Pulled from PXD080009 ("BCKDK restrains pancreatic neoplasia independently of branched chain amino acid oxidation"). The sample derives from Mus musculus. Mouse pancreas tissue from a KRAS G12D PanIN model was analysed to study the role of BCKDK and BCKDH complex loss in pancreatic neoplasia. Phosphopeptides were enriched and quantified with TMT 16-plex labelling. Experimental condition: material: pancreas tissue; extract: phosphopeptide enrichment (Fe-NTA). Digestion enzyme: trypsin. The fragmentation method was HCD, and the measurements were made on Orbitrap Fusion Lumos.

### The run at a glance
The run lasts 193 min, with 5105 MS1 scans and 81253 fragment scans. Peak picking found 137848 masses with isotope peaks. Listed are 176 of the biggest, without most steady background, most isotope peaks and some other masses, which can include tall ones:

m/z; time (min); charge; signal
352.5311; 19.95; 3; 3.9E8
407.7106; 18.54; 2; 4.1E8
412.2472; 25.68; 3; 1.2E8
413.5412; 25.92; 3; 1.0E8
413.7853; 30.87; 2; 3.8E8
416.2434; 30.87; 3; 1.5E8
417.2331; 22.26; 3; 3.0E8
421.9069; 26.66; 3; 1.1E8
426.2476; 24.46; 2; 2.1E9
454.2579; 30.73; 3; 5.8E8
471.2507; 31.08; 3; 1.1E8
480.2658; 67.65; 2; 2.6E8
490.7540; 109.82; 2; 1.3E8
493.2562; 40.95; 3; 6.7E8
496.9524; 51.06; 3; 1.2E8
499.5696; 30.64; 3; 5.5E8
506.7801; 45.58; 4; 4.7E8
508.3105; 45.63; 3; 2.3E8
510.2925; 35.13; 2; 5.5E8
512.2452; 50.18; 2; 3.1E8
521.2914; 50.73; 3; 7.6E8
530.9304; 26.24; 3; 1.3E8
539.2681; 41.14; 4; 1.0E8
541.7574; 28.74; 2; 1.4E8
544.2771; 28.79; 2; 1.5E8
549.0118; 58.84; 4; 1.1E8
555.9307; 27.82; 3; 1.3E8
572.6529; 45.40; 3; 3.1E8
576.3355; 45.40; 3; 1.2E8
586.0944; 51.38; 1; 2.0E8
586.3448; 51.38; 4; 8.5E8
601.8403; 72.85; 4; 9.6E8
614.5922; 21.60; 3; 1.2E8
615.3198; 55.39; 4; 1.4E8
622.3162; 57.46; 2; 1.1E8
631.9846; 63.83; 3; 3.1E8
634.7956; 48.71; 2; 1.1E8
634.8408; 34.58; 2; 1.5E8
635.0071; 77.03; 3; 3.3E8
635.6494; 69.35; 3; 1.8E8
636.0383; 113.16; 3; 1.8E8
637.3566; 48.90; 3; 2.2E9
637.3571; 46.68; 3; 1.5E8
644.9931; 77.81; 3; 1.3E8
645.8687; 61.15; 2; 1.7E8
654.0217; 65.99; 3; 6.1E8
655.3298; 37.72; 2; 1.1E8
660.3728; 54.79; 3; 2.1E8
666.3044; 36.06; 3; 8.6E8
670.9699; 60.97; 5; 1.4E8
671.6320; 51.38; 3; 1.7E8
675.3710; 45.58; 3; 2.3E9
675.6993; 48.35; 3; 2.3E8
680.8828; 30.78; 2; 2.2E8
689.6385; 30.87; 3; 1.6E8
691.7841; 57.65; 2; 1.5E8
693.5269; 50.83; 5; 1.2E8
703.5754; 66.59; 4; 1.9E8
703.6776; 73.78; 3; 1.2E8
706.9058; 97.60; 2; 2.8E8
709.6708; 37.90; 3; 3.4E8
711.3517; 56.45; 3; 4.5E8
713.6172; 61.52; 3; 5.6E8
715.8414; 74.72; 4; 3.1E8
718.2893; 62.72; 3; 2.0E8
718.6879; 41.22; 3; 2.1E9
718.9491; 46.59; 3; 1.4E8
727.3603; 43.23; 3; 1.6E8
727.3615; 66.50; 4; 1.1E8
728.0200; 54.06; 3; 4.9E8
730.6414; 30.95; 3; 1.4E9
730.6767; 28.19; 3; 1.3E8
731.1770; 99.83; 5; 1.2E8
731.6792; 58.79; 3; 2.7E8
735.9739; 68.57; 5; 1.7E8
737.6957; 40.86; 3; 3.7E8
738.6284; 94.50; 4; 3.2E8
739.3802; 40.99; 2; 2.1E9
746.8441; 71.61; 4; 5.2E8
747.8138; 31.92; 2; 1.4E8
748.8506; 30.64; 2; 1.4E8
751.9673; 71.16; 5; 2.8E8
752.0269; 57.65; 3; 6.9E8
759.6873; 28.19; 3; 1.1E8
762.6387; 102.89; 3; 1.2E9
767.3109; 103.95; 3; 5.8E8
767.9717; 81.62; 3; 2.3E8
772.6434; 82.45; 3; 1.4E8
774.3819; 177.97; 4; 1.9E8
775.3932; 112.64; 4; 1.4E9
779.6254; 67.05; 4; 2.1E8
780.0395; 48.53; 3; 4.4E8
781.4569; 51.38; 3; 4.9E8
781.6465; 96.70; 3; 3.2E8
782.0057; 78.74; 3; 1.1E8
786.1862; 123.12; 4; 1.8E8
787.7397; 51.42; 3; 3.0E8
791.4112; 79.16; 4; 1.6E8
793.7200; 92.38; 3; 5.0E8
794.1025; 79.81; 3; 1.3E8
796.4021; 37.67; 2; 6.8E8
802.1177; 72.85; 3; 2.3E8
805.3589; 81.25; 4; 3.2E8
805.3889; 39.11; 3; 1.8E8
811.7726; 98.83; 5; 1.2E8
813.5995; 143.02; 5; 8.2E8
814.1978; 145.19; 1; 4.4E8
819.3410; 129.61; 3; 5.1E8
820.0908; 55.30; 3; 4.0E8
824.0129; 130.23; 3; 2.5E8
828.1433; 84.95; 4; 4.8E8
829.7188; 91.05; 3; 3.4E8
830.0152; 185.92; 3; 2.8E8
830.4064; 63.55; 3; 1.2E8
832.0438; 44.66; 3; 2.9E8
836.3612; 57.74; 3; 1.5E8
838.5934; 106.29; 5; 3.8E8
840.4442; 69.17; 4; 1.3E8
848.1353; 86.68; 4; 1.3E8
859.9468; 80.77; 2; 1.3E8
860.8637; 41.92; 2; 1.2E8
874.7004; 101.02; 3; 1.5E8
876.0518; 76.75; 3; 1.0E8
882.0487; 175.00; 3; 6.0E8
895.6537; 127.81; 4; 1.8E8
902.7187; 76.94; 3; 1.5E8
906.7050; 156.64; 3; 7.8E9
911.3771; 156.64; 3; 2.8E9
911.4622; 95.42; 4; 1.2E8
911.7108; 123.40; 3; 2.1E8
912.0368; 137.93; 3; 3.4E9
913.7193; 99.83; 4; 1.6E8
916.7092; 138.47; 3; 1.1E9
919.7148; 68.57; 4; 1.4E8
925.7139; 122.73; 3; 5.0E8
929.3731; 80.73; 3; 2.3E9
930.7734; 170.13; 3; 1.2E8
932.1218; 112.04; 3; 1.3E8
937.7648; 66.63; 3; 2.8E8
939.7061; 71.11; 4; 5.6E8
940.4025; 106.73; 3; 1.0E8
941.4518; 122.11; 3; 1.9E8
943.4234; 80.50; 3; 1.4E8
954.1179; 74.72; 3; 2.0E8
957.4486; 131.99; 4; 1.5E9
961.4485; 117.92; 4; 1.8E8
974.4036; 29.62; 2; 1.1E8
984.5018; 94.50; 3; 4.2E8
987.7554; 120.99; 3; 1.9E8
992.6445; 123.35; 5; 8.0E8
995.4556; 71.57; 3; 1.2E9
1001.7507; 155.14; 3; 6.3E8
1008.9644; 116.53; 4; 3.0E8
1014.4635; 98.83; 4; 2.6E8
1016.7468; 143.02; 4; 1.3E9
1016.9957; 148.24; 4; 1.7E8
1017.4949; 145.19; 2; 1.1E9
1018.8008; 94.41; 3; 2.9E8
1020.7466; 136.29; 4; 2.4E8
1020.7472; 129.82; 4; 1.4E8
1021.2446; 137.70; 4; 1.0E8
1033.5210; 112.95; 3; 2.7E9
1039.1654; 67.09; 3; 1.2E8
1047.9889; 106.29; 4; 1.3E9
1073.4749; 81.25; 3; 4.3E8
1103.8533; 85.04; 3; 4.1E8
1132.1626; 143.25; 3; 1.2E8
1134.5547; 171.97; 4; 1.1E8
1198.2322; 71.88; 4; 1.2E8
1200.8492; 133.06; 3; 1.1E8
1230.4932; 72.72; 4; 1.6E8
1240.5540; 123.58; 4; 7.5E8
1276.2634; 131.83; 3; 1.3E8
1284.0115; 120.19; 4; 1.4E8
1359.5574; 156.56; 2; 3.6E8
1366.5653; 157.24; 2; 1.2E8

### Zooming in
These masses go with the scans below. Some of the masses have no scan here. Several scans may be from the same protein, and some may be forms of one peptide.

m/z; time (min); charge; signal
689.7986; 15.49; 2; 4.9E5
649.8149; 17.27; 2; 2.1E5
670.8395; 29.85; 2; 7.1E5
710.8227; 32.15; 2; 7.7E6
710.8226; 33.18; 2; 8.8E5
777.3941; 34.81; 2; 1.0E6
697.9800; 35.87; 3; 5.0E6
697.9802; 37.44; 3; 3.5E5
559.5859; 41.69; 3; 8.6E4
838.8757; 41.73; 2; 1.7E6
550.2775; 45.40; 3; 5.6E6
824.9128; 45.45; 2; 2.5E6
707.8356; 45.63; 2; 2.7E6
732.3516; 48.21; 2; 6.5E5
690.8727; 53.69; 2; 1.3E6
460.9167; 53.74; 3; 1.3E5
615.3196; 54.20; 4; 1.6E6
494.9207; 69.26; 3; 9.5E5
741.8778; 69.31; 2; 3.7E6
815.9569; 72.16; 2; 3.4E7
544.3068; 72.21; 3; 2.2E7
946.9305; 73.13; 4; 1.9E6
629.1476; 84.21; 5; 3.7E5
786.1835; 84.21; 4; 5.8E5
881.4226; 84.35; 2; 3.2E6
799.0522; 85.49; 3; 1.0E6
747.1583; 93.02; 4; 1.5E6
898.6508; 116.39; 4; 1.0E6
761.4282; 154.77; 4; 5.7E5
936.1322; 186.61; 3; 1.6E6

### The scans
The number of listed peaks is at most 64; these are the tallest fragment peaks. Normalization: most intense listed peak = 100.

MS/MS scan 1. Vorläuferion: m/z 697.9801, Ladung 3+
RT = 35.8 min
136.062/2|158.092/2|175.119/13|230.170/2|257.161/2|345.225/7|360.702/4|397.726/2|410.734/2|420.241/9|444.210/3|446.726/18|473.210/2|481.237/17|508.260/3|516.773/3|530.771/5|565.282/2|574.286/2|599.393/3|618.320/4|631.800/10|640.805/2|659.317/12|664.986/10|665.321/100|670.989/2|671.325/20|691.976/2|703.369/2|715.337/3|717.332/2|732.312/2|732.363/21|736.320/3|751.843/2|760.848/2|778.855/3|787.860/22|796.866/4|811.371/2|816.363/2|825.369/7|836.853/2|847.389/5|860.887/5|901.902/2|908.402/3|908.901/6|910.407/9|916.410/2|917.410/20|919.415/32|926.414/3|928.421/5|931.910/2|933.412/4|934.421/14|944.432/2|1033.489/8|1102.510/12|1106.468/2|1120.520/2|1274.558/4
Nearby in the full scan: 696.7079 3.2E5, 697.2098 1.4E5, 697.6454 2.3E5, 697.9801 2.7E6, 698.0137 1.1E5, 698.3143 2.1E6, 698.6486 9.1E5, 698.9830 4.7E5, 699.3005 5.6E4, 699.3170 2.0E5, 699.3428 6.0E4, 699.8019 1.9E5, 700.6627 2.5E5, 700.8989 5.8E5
Assignments: p-H3PO4 3+ (665.32) | y16-H3PO4 2+ (787.86) | y7 (732.36) | b6 2+ (446.73) | b7-H3PO4 2+ (481.24) | y9 (934.42) | y1 (175.12) | y11-H3PO4 (1102.51) | b10-H3PO4 2+ (631.80) | b1 (420.24) | y10 (1033.49) | y3 (345.23) | b14-H3PO4 2+ (825.37) | b8-H3PO4 2+ (530.77) | b15-H3PO4 2+ (860.89) | y8 (847.39) | y6 (618.32) | y13-H3PO4 (1274.56) | b4 2+ (360.70) | y7-NH3 (715.34) | p-H2O 3+ (691.98) | b12-H3PO4 2+ (717.33) | b13-H3PO4 2+ (760.85) | b4-NH3 (703.37) | y1-NH3 (158.09) | b9-H3PO4 2+ (574.29) | y2-NH3 (257.16) | y9-H2O (916.41) | y16 2+ (836.85)
Peptide call: (tmtpro)-DSGRGDS(ph)VSDNGSEAVR
Certainty: 99%
Alternative assignments: none in contention
From: Programmed cell death protein 4 (Pdcd4, Q61823)

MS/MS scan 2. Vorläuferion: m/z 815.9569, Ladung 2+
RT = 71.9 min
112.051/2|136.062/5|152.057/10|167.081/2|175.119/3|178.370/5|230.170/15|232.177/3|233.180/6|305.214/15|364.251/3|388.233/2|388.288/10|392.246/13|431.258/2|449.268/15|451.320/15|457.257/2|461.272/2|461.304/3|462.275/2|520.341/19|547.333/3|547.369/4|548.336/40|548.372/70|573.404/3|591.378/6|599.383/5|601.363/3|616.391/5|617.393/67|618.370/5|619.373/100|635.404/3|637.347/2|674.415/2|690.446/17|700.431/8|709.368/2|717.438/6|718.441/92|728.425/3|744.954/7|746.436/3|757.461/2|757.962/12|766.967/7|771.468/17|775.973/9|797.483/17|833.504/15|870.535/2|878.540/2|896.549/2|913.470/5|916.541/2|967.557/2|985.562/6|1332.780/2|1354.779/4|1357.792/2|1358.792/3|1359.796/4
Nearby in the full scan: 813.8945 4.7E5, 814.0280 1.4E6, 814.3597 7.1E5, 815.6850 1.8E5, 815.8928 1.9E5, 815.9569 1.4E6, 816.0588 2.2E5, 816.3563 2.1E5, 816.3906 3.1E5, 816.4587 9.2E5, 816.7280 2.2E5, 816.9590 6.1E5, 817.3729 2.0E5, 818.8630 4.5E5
Assignments: b4 (619.37) | b5 (718.44) | y2 (548.37) | y3-H3PO4 (617.39) | b3 (548.34) | a3 (520.34) | a5 (690.45) | b6-H2O (797.48) | tag ion (305.21) | b2 (449.27) | y1 (451.32) | b1 (392.25) | b5-H2O (700.43) | p-H3PO4 2+ (766.97) | a4 (591.38) | b8-H3PO4 (985.56) | y5 (913.47) | b4-H2O (601.36) | a1 (364.25) | b2-H2O (431.26) | b7 (916.54)
Peptide call: (tmtpro)-SGVAVPTS(ph)PK(tmtpro)
Certainty: 95%
Alternative assignments: none in contention
From: Programmed cell death protein 4 (Pdcd4, Q61823)

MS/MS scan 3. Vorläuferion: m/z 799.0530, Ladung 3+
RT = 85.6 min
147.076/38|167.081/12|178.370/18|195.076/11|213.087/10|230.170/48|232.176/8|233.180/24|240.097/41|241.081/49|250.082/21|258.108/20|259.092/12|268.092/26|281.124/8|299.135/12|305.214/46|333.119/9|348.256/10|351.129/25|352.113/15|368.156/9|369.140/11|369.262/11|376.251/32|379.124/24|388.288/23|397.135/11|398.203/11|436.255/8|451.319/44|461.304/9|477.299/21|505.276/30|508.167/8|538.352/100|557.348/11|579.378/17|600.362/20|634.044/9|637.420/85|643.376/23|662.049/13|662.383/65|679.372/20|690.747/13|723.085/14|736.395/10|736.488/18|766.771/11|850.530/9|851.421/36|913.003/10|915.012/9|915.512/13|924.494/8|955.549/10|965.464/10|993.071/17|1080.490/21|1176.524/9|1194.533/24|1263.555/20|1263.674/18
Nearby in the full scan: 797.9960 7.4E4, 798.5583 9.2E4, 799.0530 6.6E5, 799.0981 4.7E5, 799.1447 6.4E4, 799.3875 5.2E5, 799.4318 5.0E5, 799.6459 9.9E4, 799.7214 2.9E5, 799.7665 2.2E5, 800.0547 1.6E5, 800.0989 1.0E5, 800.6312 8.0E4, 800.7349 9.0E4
Assignments: b2-H2O (241.08) | tag ion (305.21) | y1 (451.32) | b9 (1194.53) | b7 (1080.49) | b2 (259.09) | b9-H2O (1176.52)
Peptide call: (ac)-SEGK(tmtpro)DC(cam)GGGDALS(ph)NGIK(tmtpro)
Certainty: 45%
Alternative assignments: none in contention
From: Oxysterol-binding protein-related protein 1 (Osbpl1a, Q91XL9), if the peptide is right

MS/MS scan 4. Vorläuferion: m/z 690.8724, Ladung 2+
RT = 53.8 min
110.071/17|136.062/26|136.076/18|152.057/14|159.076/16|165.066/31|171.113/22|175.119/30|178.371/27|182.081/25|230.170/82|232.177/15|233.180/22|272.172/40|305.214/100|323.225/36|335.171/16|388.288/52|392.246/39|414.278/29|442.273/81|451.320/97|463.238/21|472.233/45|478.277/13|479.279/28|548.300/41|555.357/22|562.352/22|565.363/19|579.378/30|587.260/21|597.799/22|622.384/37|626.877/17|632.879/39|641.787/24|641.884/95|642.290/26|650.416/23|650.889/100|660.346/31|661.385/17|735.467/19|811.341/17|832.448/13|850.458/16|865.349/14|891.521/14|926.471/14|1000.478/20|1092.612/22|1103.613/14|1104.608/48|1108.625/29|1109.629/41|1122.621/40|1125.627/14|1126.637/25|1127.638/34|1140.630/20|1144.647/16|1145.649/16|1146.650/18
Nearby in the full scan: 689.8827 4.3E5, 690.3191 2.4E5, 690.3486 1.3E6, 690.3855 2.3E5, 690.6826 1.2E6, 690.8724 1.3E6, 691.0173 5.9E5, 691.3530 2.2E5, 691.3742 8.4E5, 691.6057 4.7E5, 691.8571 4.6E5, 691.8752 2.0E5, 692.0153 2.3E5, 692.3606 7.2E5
Assignments: tag ion (305.21) | y1 (451.32) | p-H3PO4 2+ (641.88) | b3-H3PO4 (548.30) | b1 (392.25) | y3 (622.38) | b2 (479.28) | y4 (735.47) | y2 (565.36) | b4-H3PO4 (661.39) | y6-H3PO4 (891.52) | b6-H3PO4 (832.45)
Peptide call: (tmtpro)-SSS(ph)LGNK(tmtpro)
Certainty: 90%
Alternative assignments: none in contention
From: Serine/threonine-protein kinase WNK1 (Wnk1, P83741)

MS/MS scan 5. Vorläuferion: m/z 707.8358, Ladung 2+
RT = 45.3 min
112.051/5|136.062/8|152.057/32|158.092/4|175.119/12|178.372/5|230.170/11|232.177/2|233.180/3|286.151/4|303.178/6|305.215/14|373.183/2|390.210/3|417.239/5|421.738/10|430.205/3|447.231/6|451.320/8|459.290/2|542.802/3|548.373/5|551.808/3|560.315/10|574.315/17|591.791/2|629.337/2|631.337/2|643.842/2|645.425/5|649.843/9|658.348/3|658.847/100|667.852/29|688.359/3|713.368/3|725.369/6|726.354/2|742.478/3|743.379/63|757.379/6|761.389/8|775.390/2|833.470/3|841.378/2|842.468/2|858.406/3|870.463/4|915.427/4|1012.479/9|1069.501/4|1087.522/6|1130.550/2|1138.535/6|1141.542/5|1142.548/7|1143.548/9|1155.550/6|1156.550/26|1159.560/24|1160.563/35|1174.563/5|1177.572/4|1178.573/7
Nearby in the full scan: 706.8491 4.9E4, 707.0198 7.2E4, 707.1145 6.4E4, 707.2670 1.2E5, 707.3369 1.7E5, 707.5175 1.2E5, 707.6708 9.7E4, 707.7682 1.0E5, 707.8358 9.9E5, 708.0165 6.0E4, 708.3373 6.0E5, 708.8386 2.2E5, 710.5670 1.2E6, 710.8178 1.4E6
Assignments: p-H3PO4 2+ (658.85) | y9-H3PO4 (743.38) | b3 (574.32) | tag ion (305.22) | y1 (175.12) | y6 (560.32) | y5 (447.23) | y3 (303.18) | b6-H3PO4 (757.38) | y1-NH3 (158.09) | b7-H3PO4 (870.46) | y3-NH3 (286.15) | y11-H3PO4 (915.43) | b5 (688.36) | y10-H3PO4 (858.41) | y4 (390.21) | y5-NH3 (430.21) | y4-NH3 (373.18) | y7-H3PO4 (629.34) | b2 (459.29) | b4 (631.34)
Peptide call: (tmtpro)-PGDGGS(ph)LGSGAR
Certainty: 99%
Alternative assignments: none in contention
From: Protein CDV3 (Cdv3, Q4VAA2)

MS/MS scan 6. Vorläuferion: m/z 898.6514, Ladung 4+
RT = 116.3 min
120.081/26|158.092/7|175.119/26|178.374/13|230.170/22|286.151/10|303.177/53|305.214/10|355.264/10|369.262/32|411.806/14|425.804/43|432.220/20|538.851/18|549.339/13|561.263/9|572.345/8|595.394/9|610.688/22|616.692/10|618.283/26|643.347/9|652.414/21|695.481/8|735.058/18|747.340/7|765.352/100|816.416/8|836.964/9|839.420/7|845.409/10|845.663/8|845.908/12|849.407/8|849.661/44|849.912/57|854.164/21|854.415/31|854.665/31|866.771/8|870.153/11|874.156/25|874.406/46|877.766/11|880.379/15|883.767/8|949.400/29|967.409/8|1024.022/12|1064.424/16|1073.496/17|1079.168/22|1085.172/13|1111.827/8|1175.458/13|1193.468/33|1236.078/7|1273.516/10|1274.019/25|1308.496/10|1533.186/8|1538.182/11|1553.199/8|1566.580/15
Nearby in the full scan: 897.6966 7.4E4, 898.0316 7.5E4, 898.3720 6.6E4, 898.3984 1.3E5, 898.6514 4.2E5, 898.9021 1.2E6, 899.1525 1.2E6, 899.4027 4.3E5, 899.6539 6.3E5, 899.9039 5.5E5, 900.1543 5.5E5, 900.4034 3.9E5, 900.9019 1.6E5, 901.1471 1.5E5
Assignments: y6 (765.35) | y2 (303.18) | p-H3PO4 4+ M+1 (874.41) | b2 2+ (425.80) | y10-H3PO4 (1193.47) | b1 2+ (369.26) | y8-H3PO4 (949.40) | imm(F) (120.08) | y5 (618.28) | y1 (175.12) | p-H3PO4 4+ (874.16) | b6 2+ (652.41) | y3 (432.22) | b4 2+ (538.85) | y9-H3PO4 (1064.42) | y13-H3PO4 (1566.58) | y7 (880.38) | b8 3+ (549.34) | y2-NH3 (286.15) | y11-H3PO4 (1308.50) | tag ion (305.21) | b10 3+ (643.35) | y4 (561.26) | b5 2+ (595.39) | y6-H2O (747.34) | y1-NH3 (158.09)
Peptide call: (tmtpro)-K(tmtpro)LPELNWRS(ph)DEEDEDS(ph)DFGEEQR
Certainty: 99%
Alternative assignments: none in contention
From: Glycerol-3-phosphate acyltransferase 1, mitochondrial (Gpam, Q61586)

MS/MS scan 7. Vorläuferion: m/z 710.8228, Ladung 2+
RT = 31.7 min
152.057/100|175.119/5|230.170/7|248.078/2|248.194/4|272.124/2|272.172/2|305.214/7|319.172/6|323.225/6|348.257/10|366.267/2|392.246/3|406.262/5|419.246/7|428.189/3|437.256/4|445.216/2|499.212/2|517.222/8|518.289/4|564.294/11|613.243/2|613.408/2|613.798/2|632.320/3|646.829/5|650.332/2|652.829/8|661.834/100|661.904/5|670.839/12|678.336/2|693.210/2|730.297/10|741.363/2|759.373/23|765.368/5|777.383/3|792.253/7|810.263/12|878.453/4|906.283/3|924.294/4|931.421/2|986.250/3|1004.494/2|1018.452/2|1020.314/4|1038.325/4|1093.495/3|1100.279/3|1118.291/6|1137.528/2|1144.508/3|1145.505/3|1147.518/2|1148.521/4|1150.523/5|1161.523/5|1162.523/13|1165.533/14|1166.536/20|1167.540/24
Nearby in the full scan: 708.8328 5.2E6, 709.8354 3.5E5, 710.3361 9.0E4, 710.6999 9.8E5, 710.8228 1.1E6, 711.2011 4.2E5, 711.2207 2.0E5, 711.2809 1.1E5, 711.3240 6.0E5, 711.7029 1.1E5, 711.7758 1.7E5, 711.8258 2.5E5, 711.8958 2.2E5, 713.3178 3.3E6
Assignments: p-H3PO4 2+ (661.83) | y9-H3PO4 (759.37) | b3 (564.29) | tag ion (305.21) | y3 (319.17) | y1 (175.12) | b6 (765.37) | b7 (878.45) | b1 (392.25) | y11-H3PO4 (931.42) | b9-H3PO4 (1004.49) | b5 (678.34) | y5-H3PO4 (445.22)
Peptide call: (tmtpro)-SGDGGSLGS(ph)GSR
Certainty: 95%
Alternative assignments: none in contention
From: Protein CDV3 (Cdv3, Q4VAA2)

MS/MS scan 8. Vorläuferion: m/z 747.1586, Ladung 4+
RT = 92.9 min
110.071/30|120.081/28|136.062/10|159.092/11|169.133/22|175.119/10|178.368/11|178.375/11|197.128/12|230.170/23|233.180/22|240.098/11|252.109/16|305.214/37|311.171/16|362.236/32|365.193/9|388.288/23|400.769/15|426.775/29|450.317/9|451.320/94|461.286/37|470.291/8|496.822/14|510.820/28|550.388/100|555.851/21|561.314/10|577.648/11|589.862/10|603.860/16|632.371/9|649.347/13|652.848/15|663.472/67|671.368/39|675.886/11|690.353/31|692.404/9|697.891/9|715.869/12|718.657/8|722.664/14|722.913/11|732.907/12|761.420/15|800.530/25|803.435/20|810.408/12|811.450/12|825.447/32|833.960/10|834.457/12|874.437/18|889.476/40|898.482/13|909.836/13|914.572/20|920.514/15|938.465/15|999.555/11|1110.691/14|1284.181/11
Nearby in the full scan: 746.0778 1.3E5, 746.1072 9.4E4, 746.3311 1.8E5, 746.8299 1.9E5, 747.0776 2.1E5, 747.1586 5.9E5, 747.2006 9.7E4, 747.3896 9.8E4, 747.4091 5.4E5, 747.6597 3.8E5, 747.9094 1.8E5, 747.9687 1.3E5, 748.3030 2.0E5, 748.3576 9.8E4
Assignments: y2 (550.39) | y1 (451.32) | y3 (663.47) | b12-H3PO4 2+ (889.48) | b3-H3PO4 2+ (461.29) | tag ion (305.21) | b11-H3PO4 2+ (825.45) | imm(H) (110.07) | b2 2+ (426.78) | b4-H3PO4 2+ (510.82) | y4 (800.53) | internal PV-CO (169.13) | y7 2+ (555.85) | y5 (914.57) | b11 2+ (874.44) | internal PVN (311.17) | b5-H3PO4 2+ (603.86) | internal NH (252.11) | b10-H3PO4 2+ (761.42) | b5 2+ (652.85) | y4 2+ (400.77) | b12 2+ (938.47) | y7 (1110.69) | p-H3PO4 4+ (722.66) | b9-H3PO4 2+ (732.91) | b7-H2O 2+ (715.87) | internal PV (197.13) | b10 2+ (810.41) | imm(W) (159.09) | p-H3PO4 4+ M+1 (722.91) | b7-H3PO4 2+ (675.89) | y14 3+ (561.31) | internal NHL (365.19) | b6-H3PO4 2+ (632.37)
Peptide call: (tmtpro)-K(tmtpro)DS(ph)VWGSGGGQQPVNHLVK(tmtpro)
Certainty: 99%
Alternative assignments: none in contention
From: Programmed cell death protein 4 (Pdcd4, Q61823)

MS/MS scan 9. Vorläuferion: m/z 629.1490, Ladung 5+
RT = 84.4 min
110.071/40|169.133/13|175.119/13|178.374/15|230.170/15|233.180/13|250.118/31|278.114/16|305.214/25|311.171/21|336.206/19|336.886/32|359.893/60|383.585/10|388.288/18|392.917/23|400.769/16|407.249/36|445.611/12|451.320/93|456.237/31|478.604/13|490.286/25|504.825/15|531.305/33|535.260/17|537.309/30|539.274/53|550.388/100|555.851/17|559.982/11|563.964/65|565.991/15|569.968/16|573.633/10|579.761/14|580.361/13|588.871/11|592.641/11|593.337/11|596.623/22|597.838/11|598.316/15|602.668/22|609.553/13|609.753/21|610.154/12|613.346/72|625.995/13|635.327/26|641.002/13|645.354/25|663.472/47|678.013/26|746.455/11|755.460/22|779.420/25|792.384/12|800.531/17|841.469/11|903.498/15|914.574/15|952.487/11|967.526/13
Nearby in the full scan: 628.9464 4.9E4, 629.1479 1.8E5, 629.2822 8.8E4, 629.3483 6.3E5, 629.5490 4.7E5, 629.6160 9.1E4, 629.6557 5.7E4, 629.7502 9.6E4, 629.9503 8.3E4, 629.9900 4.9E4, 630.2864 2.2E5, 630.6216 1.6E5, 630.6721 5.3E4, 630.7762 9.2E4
Against scan 8, the neutral mass is about 156.10 Da heavier. The peaks in common include scan 8's y1, y2, y3, y4, y4 2+, y5 and y7 2+. Moved by the same mass, divided by the ion's charge: scan 8's b2 2+ to 504.83 (b3 2+ here), b11 2+ to 952.49 (b12 2+ here).
Assignments: y2 (550.39) | y1 (451.32) | y3 (663.47) | imm(H) (110.07) | b3 3+ (336.89) | b13 3+ (678.01) | b12 3+ (635.33) | tag ion (305.21) | p-H3PO4 5+ M+1 (609.75) | internal PVN (311.17) | y7 2+ (555.85) | y4 (800.53) | y4 2+ (400.77) | b12-H3PO4 2+ (903.50) | b3 2+ (504.83) | y5 (914.57) | p-H3PO4 5+ (609.55) | b13-H3PO4 2+ (967.53) | y14 2+ (841.47) | b5-H3PO4 2+ (588.87) | b11 3+ (592.64) | b12 2+ (952.49) | b10 3+ (573.63)
Peptide call: (tmtpro)-RK(tmtpro)DS(ph)VWGSGGGQQPVNHLVK(tmtpro)
Certainty: 98%
Alternative assignments: none in contention
From: Programmed cell death protein 4 (Pdcd4, Q61823)

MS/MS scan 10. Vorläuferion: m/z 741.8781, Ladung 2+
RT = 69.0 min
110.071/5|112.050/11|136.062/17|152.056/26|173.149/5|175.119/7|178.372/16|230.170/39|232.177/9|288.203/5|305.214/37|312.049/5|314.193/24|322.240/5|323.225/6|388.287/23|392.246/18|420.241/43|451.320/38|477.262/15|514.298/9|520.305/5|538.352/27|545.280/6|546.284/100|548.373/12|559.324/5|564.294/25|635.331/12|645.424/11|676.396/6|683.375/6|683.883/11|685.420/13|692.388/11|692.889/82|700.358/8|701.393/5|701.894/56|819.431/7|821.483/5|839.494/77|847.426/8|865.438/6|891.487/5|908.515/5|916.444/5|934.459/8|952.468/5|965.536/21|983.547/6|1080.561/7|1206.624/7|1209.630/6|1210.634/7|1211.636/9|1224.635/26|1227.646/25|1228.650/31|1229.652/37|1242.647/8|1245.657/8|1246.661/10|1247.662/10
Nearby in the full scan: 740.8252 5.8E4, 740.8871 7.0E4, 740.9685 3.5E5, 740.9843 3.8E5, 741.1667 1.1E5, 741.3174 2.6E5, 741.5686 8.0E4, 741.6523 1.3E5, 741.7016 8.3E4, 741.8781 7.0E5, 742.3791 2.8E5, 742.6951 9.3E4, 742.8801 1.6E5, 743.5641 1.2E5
Assignments: b3-H3PO4 (546.28) | p-H3PO4 2+ (692.89) | y5 (839.49) | b1 (420.24) | y1 (451.32) | tag ion (305.21) | y2 (538.35) | y7-H3PO4 (965.54) | a1 (392.25) | b2 (477.26) | y3 (685.42) | b7-H3PO4 (934.46) | b6-H3PO4 (847.43) | b5-H3PO4 (700.36) | y6-H3PO4 (908.52) | y5-H2O (821.48)
Peptide call: (tmtpro)-DGS(ph)PGFSK(tmtpro)
Certainty: 99%
Alternative assignments: none in contention
From: Glycine N-methyltransferase (Gnmt, Q9QXF8)

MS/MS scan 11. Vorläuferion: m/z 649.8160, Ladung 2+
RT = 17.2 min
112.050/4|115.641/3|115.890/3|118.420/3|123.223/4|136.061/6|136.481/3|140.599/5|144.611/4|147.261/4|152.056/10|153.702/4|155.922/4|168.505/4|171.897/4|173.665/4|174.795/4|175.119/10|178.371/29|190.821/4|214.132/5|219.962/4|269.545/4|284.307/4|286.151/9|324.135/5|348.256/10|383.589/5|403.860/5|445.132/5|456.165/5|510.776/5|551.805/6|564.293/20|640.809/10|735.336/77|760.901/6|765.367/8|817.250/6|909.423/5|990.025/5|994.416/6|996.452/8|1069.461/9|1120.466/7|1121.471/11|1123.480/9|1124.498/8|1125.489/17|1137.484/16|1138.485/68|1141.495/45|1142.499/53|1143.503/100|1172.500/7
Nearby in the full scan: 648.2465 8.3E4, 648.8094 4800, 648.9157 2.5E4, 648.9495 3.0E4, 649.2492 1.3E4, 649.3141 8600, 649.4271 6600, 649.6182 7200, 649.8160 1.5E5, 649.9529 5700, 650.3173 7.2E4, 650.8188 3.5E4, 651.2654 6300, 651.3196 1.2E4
Assignments: y9 (735.34) | b3 (564.29) | y1 (175.12) | p-H2O 2+ (640.81) | y3-NH3 (286.15) | b6 (765.37) | b9 (996.45) | b8 (909.42)
Peptide call: (tmtpro)-SGDGGSSGSGAR
Certainty: 90%
Alternative assignments: none in contention
From: Protein CDV3 (Cdv3, Q4VAA2)

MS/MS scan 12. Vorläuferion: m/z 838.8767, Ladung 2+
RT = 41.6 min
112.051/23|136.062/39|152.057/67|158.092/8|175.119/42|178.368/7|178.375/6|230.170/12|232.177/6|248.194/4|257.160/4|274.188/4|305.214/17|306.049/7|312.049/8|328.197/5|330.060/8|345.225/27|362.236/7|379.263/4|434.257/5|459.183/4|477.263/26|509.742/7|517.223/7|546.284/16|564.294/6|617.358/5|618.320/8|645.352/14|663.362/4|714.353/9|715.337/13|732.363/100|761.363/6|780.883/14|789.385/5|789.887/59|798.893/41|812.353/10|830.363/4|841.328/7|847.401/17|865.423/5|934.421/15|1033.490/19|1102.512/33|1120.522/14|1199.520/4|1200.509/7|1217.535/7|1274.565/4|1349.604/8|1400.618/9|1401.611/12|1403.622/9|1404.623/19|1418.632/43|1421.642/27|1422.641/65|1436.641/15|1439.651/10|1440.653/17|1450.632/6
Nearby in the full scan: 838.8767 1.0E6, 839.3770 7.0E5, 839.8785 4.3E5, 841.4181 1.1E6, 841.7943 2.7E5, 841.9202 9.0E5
Compared with scan 1, this peptide measures about 415.18 Da lighter. The peaks in common include scan 1's y1, y3, y6, y7, y9 and y10.
Assignments: y7 (732.36) | p-H3PO4 2+ (789.89) | y1 (175.12) | y11-H3PO4 (1102.51) | y3 (345.23) | b2 (477.26) | y10 (1033.49) | tag ion (305.21) | b3-H3PO4 (546.28) | y9 (934.42) | b4-H3PO4 (645.35) | y7-NH3 (715.34) | b5-H2O (812.35) | y7-H2O (714.35) | y6 (618.32) | y1-NH3 (158.09) | b1 (362.24) | y12-H3PO4 (1217.54) | y3-NH3 (328.20) | y2-NH3 (257.16) | b5 (830.36) | y2 (274.19)
Peptide call: (tmtpro)-GDS(ph)VSDNGSEAVR
Certainty: 98%
Alternative assignments: none in contention
From: Programmed cell death protein 4 (Pdcd4, Q61823)

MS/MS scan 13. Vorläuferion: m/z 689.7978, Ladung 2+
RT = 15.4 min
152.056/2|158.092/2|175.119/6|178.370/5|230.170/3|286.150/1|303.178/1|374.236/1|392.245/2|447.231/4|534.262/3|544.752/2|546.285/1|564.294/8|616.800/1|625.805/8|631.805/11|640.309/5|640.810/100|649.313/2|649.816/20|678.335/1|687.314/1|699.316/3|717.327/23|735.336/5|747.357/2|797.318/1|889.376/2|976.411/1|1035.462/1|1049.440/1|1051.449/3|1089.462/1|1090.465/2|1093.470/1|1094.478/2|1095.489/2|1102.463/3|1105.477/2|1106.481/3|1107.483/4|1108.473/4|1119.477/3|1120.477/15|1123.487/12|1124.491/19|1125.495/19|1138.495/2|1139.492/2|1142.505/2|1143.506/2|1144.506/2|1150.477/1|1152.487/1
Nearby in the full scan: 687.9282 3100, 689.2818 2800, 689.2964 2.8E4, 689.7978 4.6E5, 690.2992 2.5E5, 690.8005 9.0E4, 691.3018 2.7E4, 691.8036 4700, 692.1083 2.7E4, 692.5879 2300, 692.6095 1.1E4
Assignments: p-H3PO4 2+ (640.81) | y9-H3PO4 (717.33) | b3 (564.29) | y1 (175.12) | y5 (447.23) | y6 (534.26) | y1-NH3 (158.09) | b6-H3PO4 (747.36) | b1 (392.25) | y11-H3PO4 (889.38) | b3-H2O (546.29) | y3 (303.18) | b5 (678.34) | b10-H3PO4 (1035.46) | y3-NH3 (286.15)
Peptide call: (tmtpro)-SGDGGS(ph)SGSGAR
Certainty: 95%
Alternative assignments: none in contention
From: Protein CDV3 (Cdv3, Q4VAA2)

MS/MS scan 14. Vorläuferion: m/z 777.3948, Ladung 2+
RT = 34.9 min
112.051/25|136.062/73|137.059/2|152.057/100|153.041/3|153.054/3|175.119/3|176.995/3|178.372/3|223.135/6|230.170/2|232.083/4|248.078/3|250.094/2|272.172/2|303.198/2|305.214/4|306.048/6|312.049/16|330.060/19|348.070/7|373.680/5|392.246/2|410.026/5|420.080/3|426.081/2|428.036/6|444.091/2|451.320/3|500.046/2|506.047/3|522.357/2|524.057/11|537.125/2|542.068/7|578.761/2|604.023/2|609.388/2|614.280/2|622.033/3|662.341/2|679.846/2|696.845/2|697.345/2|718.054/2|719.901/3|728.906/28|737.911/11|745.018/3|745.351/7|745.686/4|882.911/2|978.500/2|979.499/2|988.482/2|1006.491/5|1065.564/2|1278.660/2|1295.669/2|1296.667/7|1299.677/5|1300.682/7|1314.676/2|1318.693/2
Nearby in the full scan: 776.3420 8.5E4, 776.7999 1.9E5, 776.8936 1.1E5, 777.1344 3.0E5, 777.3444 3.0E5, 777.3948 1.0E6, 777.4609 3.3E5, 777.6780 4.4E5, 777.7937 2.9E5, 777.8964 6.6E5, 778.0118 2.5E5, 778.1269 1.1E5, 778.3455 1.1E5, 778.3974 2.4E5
Assignments: tag ion (305.21) | y1 (451.32) | b5-H3PO4 (662.34) | y2 (522.36) | b1 (392.25) | y3 (609.39)
Peptide call: (tmtpro)-SGSGS(ph)GGASAK(tmtpro)
Certainty: 50%
Alternative assignments: (tmtpro)-SGS(ph)GSGGASAK(tmtpro) (prob. 35%)
Same sequence; the site is what is uncertain.
From: Serine/threonine-protein kinase WNK1 (Wnk1, P83741)

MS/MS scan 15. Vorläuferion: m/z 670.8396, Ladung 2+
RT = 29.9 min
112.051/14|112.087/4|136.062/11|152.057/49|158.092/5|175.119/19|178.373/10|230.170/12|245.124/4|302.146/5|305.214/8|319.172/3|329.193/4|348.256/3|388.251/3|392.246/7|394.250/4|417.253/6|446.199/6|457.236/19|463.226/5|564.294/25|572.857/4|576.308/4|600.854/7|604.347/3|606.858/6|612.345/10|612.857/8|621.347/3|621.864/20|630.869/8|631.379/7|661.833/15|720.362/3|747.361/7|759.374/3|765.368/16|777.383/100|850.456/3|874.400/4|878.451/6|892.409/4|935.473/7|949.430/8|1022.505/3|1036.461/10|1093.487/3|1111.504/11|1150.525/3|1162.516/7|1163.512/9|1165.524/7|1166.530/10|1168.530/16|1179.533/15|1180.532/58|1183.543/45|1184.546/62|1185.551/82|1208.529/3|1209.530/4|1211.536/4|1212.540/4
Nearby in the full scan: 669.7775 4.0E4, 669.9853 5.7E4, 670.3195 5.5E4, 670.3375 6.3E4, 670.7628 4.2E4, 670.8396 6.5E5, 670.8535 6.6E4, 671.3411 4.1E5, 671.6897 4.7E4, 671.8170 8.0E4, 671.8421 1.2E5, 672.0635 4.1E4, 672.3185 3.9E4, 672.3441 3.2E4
Relative to scan 7, the neutral mass is about 79.97 Da lighter. Recurring here: scan 7's b1, b3, b6, b7, y1 and y3.
Assignments: y9 (777.38) | b3 (564.29) | y1 (175.12) | b6 (765.37) | p-H2O 2+ (661.83) | y11 (949.43) | tag ion (305.21) | b1 (392.25) | b6-H2O (747.36) | b8 (935.47) | b7 (878.45) | y5-NH3 (446.20) | y5 (463.23) | y1-NH3 (158.09) | y3-NH3 (302.15) | y2-NH3 (245.12) | y10-H2O (874.40) | imm(R-NH3) (112.09) | y10 (892.41) | y6 (576.31) | y3 (319.17) | b9 (1022.51) | y8 (720.36) | a7 (850.46) | y9-H2O (759.37)
Peptide call: (tmtpro)-SGDGGSLGSGSR
Certainty: 99%
Alternative assignments: none in contention
From: Protein CDV3 (Cdv3, Q4VAA2)

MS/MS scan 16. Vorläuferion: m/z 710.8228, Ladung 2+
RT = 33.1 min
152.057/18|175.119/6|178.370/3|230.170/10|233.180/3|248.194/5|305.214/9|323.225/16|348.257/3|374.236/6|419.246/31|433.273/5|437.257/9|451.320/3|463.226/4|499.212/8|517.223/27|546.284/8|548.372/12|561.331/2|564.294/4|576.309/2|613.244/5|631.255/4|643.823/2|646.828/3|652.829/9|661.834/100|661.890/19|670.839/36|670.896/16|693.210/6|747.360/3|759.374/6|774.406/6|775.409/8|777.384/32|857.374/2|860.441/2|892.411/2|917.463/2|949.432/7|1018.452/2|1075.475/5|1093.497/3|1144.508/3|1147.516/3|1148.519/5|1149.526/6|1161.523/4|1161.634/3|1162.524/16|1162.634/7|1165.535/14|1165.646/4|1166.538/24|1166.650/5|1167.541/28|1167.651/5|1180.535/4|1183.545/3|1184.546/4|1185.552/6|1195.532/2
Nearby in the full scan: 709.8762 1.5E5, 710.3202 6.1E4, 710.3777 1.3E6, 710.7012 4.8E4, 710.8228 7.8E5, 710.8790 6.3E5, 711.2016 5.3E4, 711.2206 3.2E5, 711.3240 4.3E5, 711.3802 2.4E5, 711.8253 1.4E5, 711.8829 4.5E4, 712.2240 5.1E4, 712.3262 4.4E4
Against scan 15, the neutral mass is about 79.97 Da heavier. Recurring here: that scan's y1, y5, y6, y9, y10 and y11.
Assignments: p-H3PO4 2+ (661.83) | y9 (777.38) | tag ion (305.21) | b3-H3PO4 (546.28) | y11 (949.43) | y9-H2O (759.37) | y1 (175.12) | y5 (463.23) | b6-H3PO4 (747.36) | b8-H3PO4 (917.46) | y6 (576.31) | b7-H3PO4 (860.44) | y10 (892.41)
Peptide call: (tmtpro)-S(ph)GDGGSLGSGSR
Certainty: 99%
Alternative assignments: none in contention
From: Protein CDV3 (Cdv3, Q4VAA2)

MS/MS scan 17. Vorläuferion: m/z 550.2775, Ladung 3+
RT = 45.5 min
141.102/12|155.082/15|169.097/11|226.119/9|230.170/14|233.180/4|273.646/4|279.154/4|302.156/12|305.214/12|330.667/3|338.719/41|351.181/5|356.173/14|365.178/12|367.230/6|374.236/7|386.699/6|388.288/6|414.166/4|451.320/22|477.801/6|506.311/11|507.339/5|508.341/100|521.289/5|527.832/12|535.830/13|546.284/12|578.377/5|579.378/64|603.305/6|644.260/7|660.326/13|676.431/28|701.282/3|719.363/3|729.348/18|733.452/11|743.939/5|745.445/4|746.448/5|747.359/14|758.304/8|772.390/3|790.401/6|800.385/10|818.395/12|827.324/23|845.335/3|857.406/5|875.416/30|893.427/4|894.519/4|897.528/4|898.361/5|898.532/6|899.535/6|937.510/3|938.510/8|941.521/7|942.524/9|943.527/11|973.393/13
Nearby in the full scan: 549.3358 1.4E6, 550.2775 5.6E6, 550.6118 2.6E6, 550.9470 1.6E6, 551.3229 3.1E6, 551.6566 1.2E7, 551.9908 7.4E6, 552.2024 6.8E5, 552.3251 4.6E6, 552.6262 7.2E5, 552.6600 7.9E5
Assignments: y2 (508.34) | y3 (579.38) | y4 2+ (338.72) | b8-H3PO4 (875.42) | y4 (676.43) | b6-H2O (827.32) | y1 (451.32) | internal GP (155.08) | b6-H3PO4 (747.36) | b5-H3PO4 (660.33) | b8 (973.39) | tag ion (305.21) | b3-H3PO4 (546.28) | internal PA-CO (141.10) | b7-H3PO4 (818.40) | internal PA (169.10) | y5 (733.45) | internal AGP (226.12) | b5 (758.30) | b3 (644.26) | b4-H3PO4 (603.31) | y5 2+ (367.23) | b7-H2O (898.36) | b4 (701.28) | b6 (845.34)
Peptide call: (tmtpro)-S(ph)GDGGSAGPAGK(tmtpro)
Certainty: 99%
Alternative assignments: none in contention
From: Protein CDV3 (Cdv3, Q4VAA2)

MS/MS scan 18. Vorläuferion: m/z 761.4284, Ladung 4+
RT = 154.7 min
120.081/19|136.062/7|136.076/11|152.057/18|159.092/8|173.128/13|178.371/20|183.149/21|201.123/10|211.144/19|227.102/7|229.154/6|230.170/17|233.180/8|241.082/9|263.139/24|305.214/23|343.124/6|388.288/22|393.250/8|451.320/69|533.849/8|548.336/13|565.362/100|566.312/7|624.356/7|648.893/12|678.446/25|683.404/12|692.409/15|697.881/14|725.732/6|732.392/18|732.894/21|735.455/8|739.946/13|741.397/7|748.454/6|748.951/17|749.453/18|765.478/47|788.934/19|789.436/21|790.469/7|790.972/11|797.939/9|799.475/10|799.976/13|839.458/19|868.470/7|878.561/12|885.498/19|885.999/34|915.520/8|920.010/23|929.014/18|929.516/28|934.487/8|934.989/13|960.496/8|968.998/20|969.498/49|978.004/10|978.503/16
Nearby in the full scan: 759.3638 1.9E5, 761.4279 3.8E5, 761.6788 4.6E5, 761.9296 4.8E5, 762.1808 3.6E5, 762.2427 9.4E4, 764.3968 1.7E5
Assignments: y2 (565.36) | y1 (451.32) | b12-NH3 2+ (969.50) | y4 (765.48) | b11-H3PO4 2+ M+1 (886.00) | b12-H3PO4 2+ M+1 (929.52) | y3 (678.45) | tag ion (305.21) | internal PL-CO (183.15) | b8-H2O 2+ M+1 (789.44) | b7-H2O 2+ M+1 (732.89) | b12-H2O 2+ (969.00) | b8-H2O 2+ (788.93) | imm(F) (120.08) | b9-H2O 2+ (839.46) | b11-H3PO4 2+ (885.50) | internal PL (211.14) | b7-H2O 2+ (732.39) | b8-H3PO4 2+ M+1 (749.45) | b12-H3PO4 2+ (929.01) | b8-H3PO4 2+ (748.95) | b12 2+ M+1 (978.50) | b7-H3PO4 2+ (692.41) | b6 2+ (697.88) | b11 2+ M+1 (934.99) | b9-H3PO4 2+ M+1 (799.98) | y2-NH3 (548.34) | internal SL-CO (173.13) | b6-H3PO4 2+ (648.89) | y5 (878.56) | b9-H3PO4 2+ (799.48) | b12 2+ (978.00) | internal SL (201.12) | b8 2+ (797.94) | b4-H3PO4 2+ (533.85) | b11 2+ (934.49) | b5-H2O 2+ (624.36) | b7 2+ (741.40) | y4-NH3 (748.45)
Peptide call: (tmtpro)-K(tmtpro)LS(ph)FTESLTGDSPLLSLNK(tmtpro)
Certainty: 90%
Alternative assignments: (tmtpro)-K(tmtpro)LSFT(ph)ESLTGDSPLLSLNK(tmtpro) (prob. 5%)
Same sequence; the site is what is uncertain.
From: Nuclear factor NF-kappa-B p105 subunit (Nfkb1, P25799)

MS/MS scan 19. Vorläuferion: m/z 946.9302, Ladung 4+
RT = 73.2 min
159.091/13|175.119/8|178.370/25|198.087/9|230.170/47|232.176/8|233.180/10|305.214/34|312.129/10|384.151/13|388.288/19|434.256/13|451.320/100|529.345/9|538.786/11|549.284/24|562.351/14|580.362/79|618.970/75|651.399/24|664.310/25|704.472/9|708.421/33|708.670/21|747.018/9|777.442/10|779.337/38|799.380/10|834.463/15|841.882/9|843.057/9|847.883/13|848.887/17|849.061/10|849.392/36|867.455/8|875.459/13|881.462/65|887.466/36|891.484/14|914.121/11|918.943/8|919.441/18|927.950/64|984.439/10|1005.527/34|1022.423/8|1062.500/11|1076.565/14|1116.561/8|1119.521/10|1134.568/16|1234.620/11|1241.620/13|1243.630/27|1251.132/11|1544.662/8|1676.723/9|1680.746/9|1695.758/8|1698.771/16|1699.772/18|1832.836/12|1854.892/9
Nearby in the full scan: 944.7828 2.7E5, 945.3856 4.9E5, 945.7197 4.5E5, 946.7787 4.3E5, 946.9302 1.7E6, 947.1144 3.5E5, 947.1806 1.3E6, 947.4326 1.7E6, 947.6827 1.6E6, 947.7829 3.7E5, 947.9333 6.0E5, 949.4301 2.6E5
Assignments: y1 (451.32) | y2 (580.36) | b10 3+ (618.97) | b10 2+ (927.95) | b4 (779.34) | y9-H3PO4 (1005.53) | tag ion (305.21) | y4 (708.42) | b3 (664.31) | b2 (549.28) | y3 (651.40) | b13 3+ (708.67) | b10-NH3 2+ (919.44) | y10-H3PO4 (1134.57) | y6-H3PO4 (834.46) | y2-H2O (562.35) | y7-H3PO4 (891.48) | imm(W) (159.09) | internal PGDN (384.15) | b1 (434.26) | y16-H3PO4 (1832.84) | b13 2+ (1062.50) | y5-H3PO4 (777.44) | b14 2+ (1119.52) | b10 (1854.89) | b6 (1022.42) | b10-H2O 2+ (918.94)
Peptide call: (tmtpro)-EDDDNEK(tmtpro)REDPGDNWEEGGGGS(ph)GAEK(tmtpro)
Certainty: 99%
Alternative assignments: none in contention
From: Protein CDV3 (Cdv3, Q4VAA2)

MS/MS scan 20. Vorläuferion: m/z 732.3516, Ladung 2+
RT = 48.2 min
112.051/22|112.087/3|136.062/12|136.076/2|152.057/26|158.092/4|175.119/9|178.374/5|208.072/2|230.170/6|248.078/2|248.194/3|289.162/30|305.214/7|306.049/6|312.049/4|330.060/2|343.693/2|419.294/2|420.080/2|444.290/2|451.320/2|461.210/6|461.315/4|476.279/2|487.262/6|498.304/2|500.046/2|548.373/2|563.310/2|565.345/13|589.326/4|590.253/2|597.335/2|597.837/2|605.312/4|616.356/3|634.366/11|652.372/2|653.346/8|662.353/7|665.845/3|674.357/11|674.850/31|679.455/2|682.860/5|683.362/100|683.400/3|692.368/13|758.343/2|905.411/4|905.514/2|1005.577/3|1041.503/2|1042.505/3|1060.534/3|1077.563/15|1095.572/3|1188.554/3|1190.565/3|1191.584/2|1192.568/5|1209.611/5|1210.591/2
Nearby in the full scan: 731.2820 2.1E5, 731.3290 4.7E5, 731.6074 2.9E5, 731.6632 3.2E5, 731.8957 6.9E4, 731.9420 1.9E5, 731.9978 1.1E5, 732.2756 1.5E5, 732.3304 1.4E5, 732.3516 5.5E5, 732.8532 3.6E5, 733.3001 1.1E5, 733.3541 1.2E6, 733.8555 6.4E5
Assignments: p-H3PO4 2+ (683.36) | y3 (289.16) | b7-H3PO4 (1077.56) | y1 (175.12) | tag ion (305.21) | y5 (461.21) | y9-H3PO4 (905.41) | y1-NH3 (158.09) | b1 (461.32) | b6-H2O (1042.51) | imm(R-NH3) (112.09) | b5-H3PO4 (905.51) | a3 (679.46) | y8-H3PO4 (758.34) | y6 (590.25)
Peptide call: (tmtpro)-RFVS(ph)EGDGGR
Certainty: 99%
Alternative assignments: none in contention
From: Programmed cell death protein 4 (Pdcd4, Q61823)

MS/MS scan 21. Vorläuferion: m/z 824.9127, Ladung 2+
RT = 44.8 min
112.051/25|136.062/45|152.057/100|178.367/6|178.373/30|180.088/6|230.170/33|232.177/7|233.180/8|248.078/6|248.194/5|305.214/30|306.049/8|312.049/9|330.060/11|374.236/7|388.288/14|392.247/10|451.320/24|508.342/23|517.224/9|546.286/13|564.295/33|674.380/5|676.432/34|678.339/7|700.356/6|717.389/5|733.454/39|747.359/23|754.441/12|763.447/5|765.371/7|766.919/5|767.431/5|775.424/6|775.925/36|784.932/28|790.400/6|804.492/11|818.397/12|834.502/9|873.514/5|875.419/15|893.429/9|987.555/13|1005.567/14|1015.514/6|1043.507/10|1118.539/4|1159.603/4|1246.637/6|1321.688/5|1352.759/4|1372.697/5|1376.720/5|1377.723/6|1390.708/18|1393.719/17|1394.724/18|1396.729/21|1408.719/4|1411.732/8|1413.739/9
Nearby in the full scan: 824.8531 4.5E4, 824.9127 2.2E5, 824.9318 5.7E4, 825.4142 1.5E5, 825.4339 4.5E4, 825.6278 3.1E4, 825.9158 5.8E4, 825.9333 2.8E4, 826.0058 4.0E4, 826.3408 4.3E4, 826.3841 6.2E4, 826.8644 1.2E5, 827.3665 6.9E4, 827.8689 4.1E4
The same neutral mass as scan 17, at another charge. A modification may sit on another residue here, which would move the fragments between the two sites. Shared peaks include that scan's y1, y2, y4 and y5.
Assignments: y5 (733.45) | p-H3PO4 2+ (775.93) | y4 (676.43) | b3 (564.30) | tag ion (305.21) | y1 (451.32) | b6-H3PO4 (747.36) | y2 (508.34) | b8-H3PO4 (875.42) | y9-H3PO4 (987.56) | b3-H2O (546.29) | b7-H3PO4 (818.40) | y6 (804.49) | b10-H3PO4 (1043.51) | b1 (392.25) | b5 (678.34) | y7-H3PO4 (873.51) | y11-H3PO4 (1159.60)
Peptide call: (tmtpro)-SGDGGS(ph)AGPAGK(tmtpro)
Certainty: 99%
Alternative assignments: none in contention
From: Protein CDV3 (Cdv3, Q4VAA2)

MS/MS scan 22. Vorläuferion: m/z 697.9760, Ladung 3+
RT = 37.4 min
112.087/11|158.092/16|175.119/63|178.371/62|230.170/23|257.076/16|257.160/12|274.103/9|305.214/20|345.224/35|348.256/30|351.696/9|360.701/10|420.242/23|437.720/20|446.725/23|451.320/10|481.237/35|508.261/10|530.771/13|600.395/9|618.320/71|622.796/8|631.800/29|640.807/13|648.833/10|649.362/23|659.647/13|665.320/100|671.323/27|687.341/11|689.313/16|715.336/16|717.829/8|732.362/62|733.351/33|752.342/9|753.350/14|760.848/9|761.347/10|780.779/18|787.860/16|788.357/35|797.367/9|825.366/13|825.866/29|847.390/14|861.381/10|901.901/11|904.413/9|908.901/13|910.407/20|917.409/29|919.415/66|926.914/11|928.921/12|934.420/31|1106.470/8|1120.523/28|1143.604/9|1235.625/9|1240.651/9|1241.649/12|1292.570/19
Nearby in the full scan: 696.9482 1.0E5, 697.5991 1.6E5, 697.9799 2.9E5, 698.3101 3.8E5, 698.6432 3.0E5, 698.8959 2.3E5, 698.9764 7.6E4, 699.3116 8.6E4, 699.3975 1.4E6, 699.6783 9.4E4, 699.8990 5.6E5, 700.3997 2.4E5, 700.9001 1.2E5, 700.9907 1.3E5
Same precursor as scan 1, but 2 min later. A modification may sit on another residue here, which would move the fragments between the two sites. Recurring here: scan 1's b1, y1, y3, y6, y7, y8 and y9.
Assignments: p-H3PO4 3+ (665.32) | y6 (618.32) | y1 (175.12) | y7 (732.36) | y3 (345.22) | b7-H3PO4 2+ (481.24) | y9 (934.42) | b10-H3PO4 2+ (631.80) | y11 (1120.52) | b1 (420.24) | tag ion (305.21) | b6-H3PO4 2+ (437.72) | y13 (1292.57) | y7-NH3 (715.34) | y1-NH3 (158.09) | y16-H3PO4 2+ (787.86) | y8 (847.39) | y15 2+ (753.35) | b14-H3PO4 2+ (825.37) | b8-H3PO4 2+ (530.77) | y2-NH3 (257.16) | imm(R-NH3) (112.09) | b13-H3PO4 2+ M+1 (761.35) | b13-H3PO4 2+ (760.85) | internal GSE (274.10) | b4-H3PO4 2+ (351.70)
Peptide call: (tmtpro)-DS(ph)GRGDSVSDNGSEAVR
Certainty: 90%
Alternative assignments: none in contention
From: Programmed cell death protein 4 (Pdcd4, Q61823)

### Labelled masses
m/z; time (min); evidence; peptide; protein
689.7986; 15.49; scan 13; (tmtpro)-SGDGGS(ph)SGSGAR; Cdv3
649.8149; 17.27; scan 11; (tmtpro)-SGDGGSSGSGAR; Cdv3
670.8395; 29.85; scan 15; (tmtpro)-SGDGGSLGSGSR; Cdv3
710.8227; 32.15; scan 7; (tmtpro)-SGDGGSLGS(ph)GSR; Cdv3
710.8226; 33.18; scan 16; (tmtpro)-S(ph)GDGGSLGSGSR; Cdv3
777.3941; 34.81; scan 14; (tmtpro)-SGSGS(ph)GGASAK(tmtpro) (site uncertain); Wnk1
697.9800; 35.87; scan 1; (tmtpro)-DSGRGDS(ph)VSDNGSEAVR; Pdcd4
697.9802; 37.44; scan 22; (tmtpro)-DS(ph)GRGDSVSDNGSEAVR; Pdcd4
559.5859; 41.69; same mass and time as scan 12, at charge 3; (tmtpro)-GDS(ph)VSDNGSEAVR; Pdcd4
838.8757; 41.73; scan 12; (tmtpro)-GDS(ph)VSDNGSEAVR; Pdcd4
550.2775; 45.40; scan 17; (tmtpro)-S(ph)GDGGSAGPAGK(tmtpro); Cdv3
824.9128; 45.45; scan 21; (tmtpro)-SGDGGS(ph)AGPAGK(tmtpro); Cdv3
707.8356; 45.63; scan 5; (tmtpro)-PGDGGS(ph)LGSGAR; Cdv3
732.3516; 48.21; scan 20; (tmtpro)-RFVS(ph)EGDGGR; Pdcd4
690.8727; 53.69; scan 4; (tmtpro)-SSS(ph)LGNK(tmtpro); Wnk1
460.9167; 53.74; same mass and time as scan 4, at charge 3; (tmtpro)-SSS(ph)LGNK(tmtpro); Wnk1
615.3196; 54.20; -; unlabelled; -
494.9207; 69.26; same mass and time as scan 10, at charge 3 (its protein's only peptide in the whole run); (tmtpro)-DGS(ph)PGFSK(tmtpro); Gnmt (rests on one peptide)
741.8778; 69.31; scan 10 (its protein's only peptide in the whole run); (tmtpro)-DGS(ph)PGFSK(tmtpro); Gnmt (rests on one peptide)
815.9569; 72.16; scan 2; (tmtpro)-SGVAVPTS(ph)PK(tmtpro); Pdcd4
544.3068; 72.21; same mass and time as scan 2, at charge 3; (tmtpro)-SGVAVPTS(ph)PK(tmtpro); Pdcd4
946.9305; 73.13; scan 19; (tmtpro)-EDDDNEK(tmtpro)REDPGDNWEEGGGGS(ph)GAEK(tmtpro); Cdv3
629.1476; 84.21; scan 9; (tmtpro)-RK(tmtpro)DS(ph)VWGSGGGQQPVNHLVK(tmtpro); Pdcd4
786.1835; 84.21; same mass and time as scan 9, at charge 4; (tmtpro)-RK(tmtpro)DS(ph)VWGSGGGQQPVNHLVK(tmtpro); Pdcd4
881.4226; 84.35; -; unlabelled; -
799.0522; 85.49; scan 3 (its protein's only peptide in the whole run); (ac)-SEGK(tmtpro)DC(cam)GGGDALS(ph)NGIK(tmtpro) (only a guess); Osbpl1a, if the peptide is right (rests on one peptide)
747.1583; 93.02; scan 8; (tmtpro)-K(tmtpro)DS(ph)VWGSGGGQQPVNHLVK(tmtpro); Pdcd4
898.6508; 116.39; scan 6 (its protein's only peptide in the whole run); (tmtpro)-K(tmtpro)LPELNWRS(ph)DEEDEDS(ph)DFGEEQR; Gpam (rests on one peptide)
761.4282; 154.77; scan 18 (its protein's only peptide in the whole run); (tmtpro)-K(tmtpro)LS(ph)FTESLTGDSPLLSLNK(tmtpro) (site uncertain); Nfkb1 (rests on one peptide)
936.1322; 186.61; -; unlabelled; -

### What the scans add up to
- Scans 1, 2, 8, 9, 12, 20 and 22: 6 peptides of Programmed cell death protein 4 (Pdcd4, Q61823). These scans cover residues 70-96, 310-329 and 454-463 of its 469 residues.
- Scans 4 and 14: 2 peptides of Serine/threonine-protein kinase WNK1 (Wnk1, P83741). These scans cover residues 181-191 and 2133-2139 of its 2377 residues.
- Scans 5, 7, 11, 13, 15, 16, 17, 19 and 21: 5 peptides of Protein CDV3 (Cdv3, Q4VAA2). These scans cover residues 46-81, 90-101 and 134-159 of its 281 residues.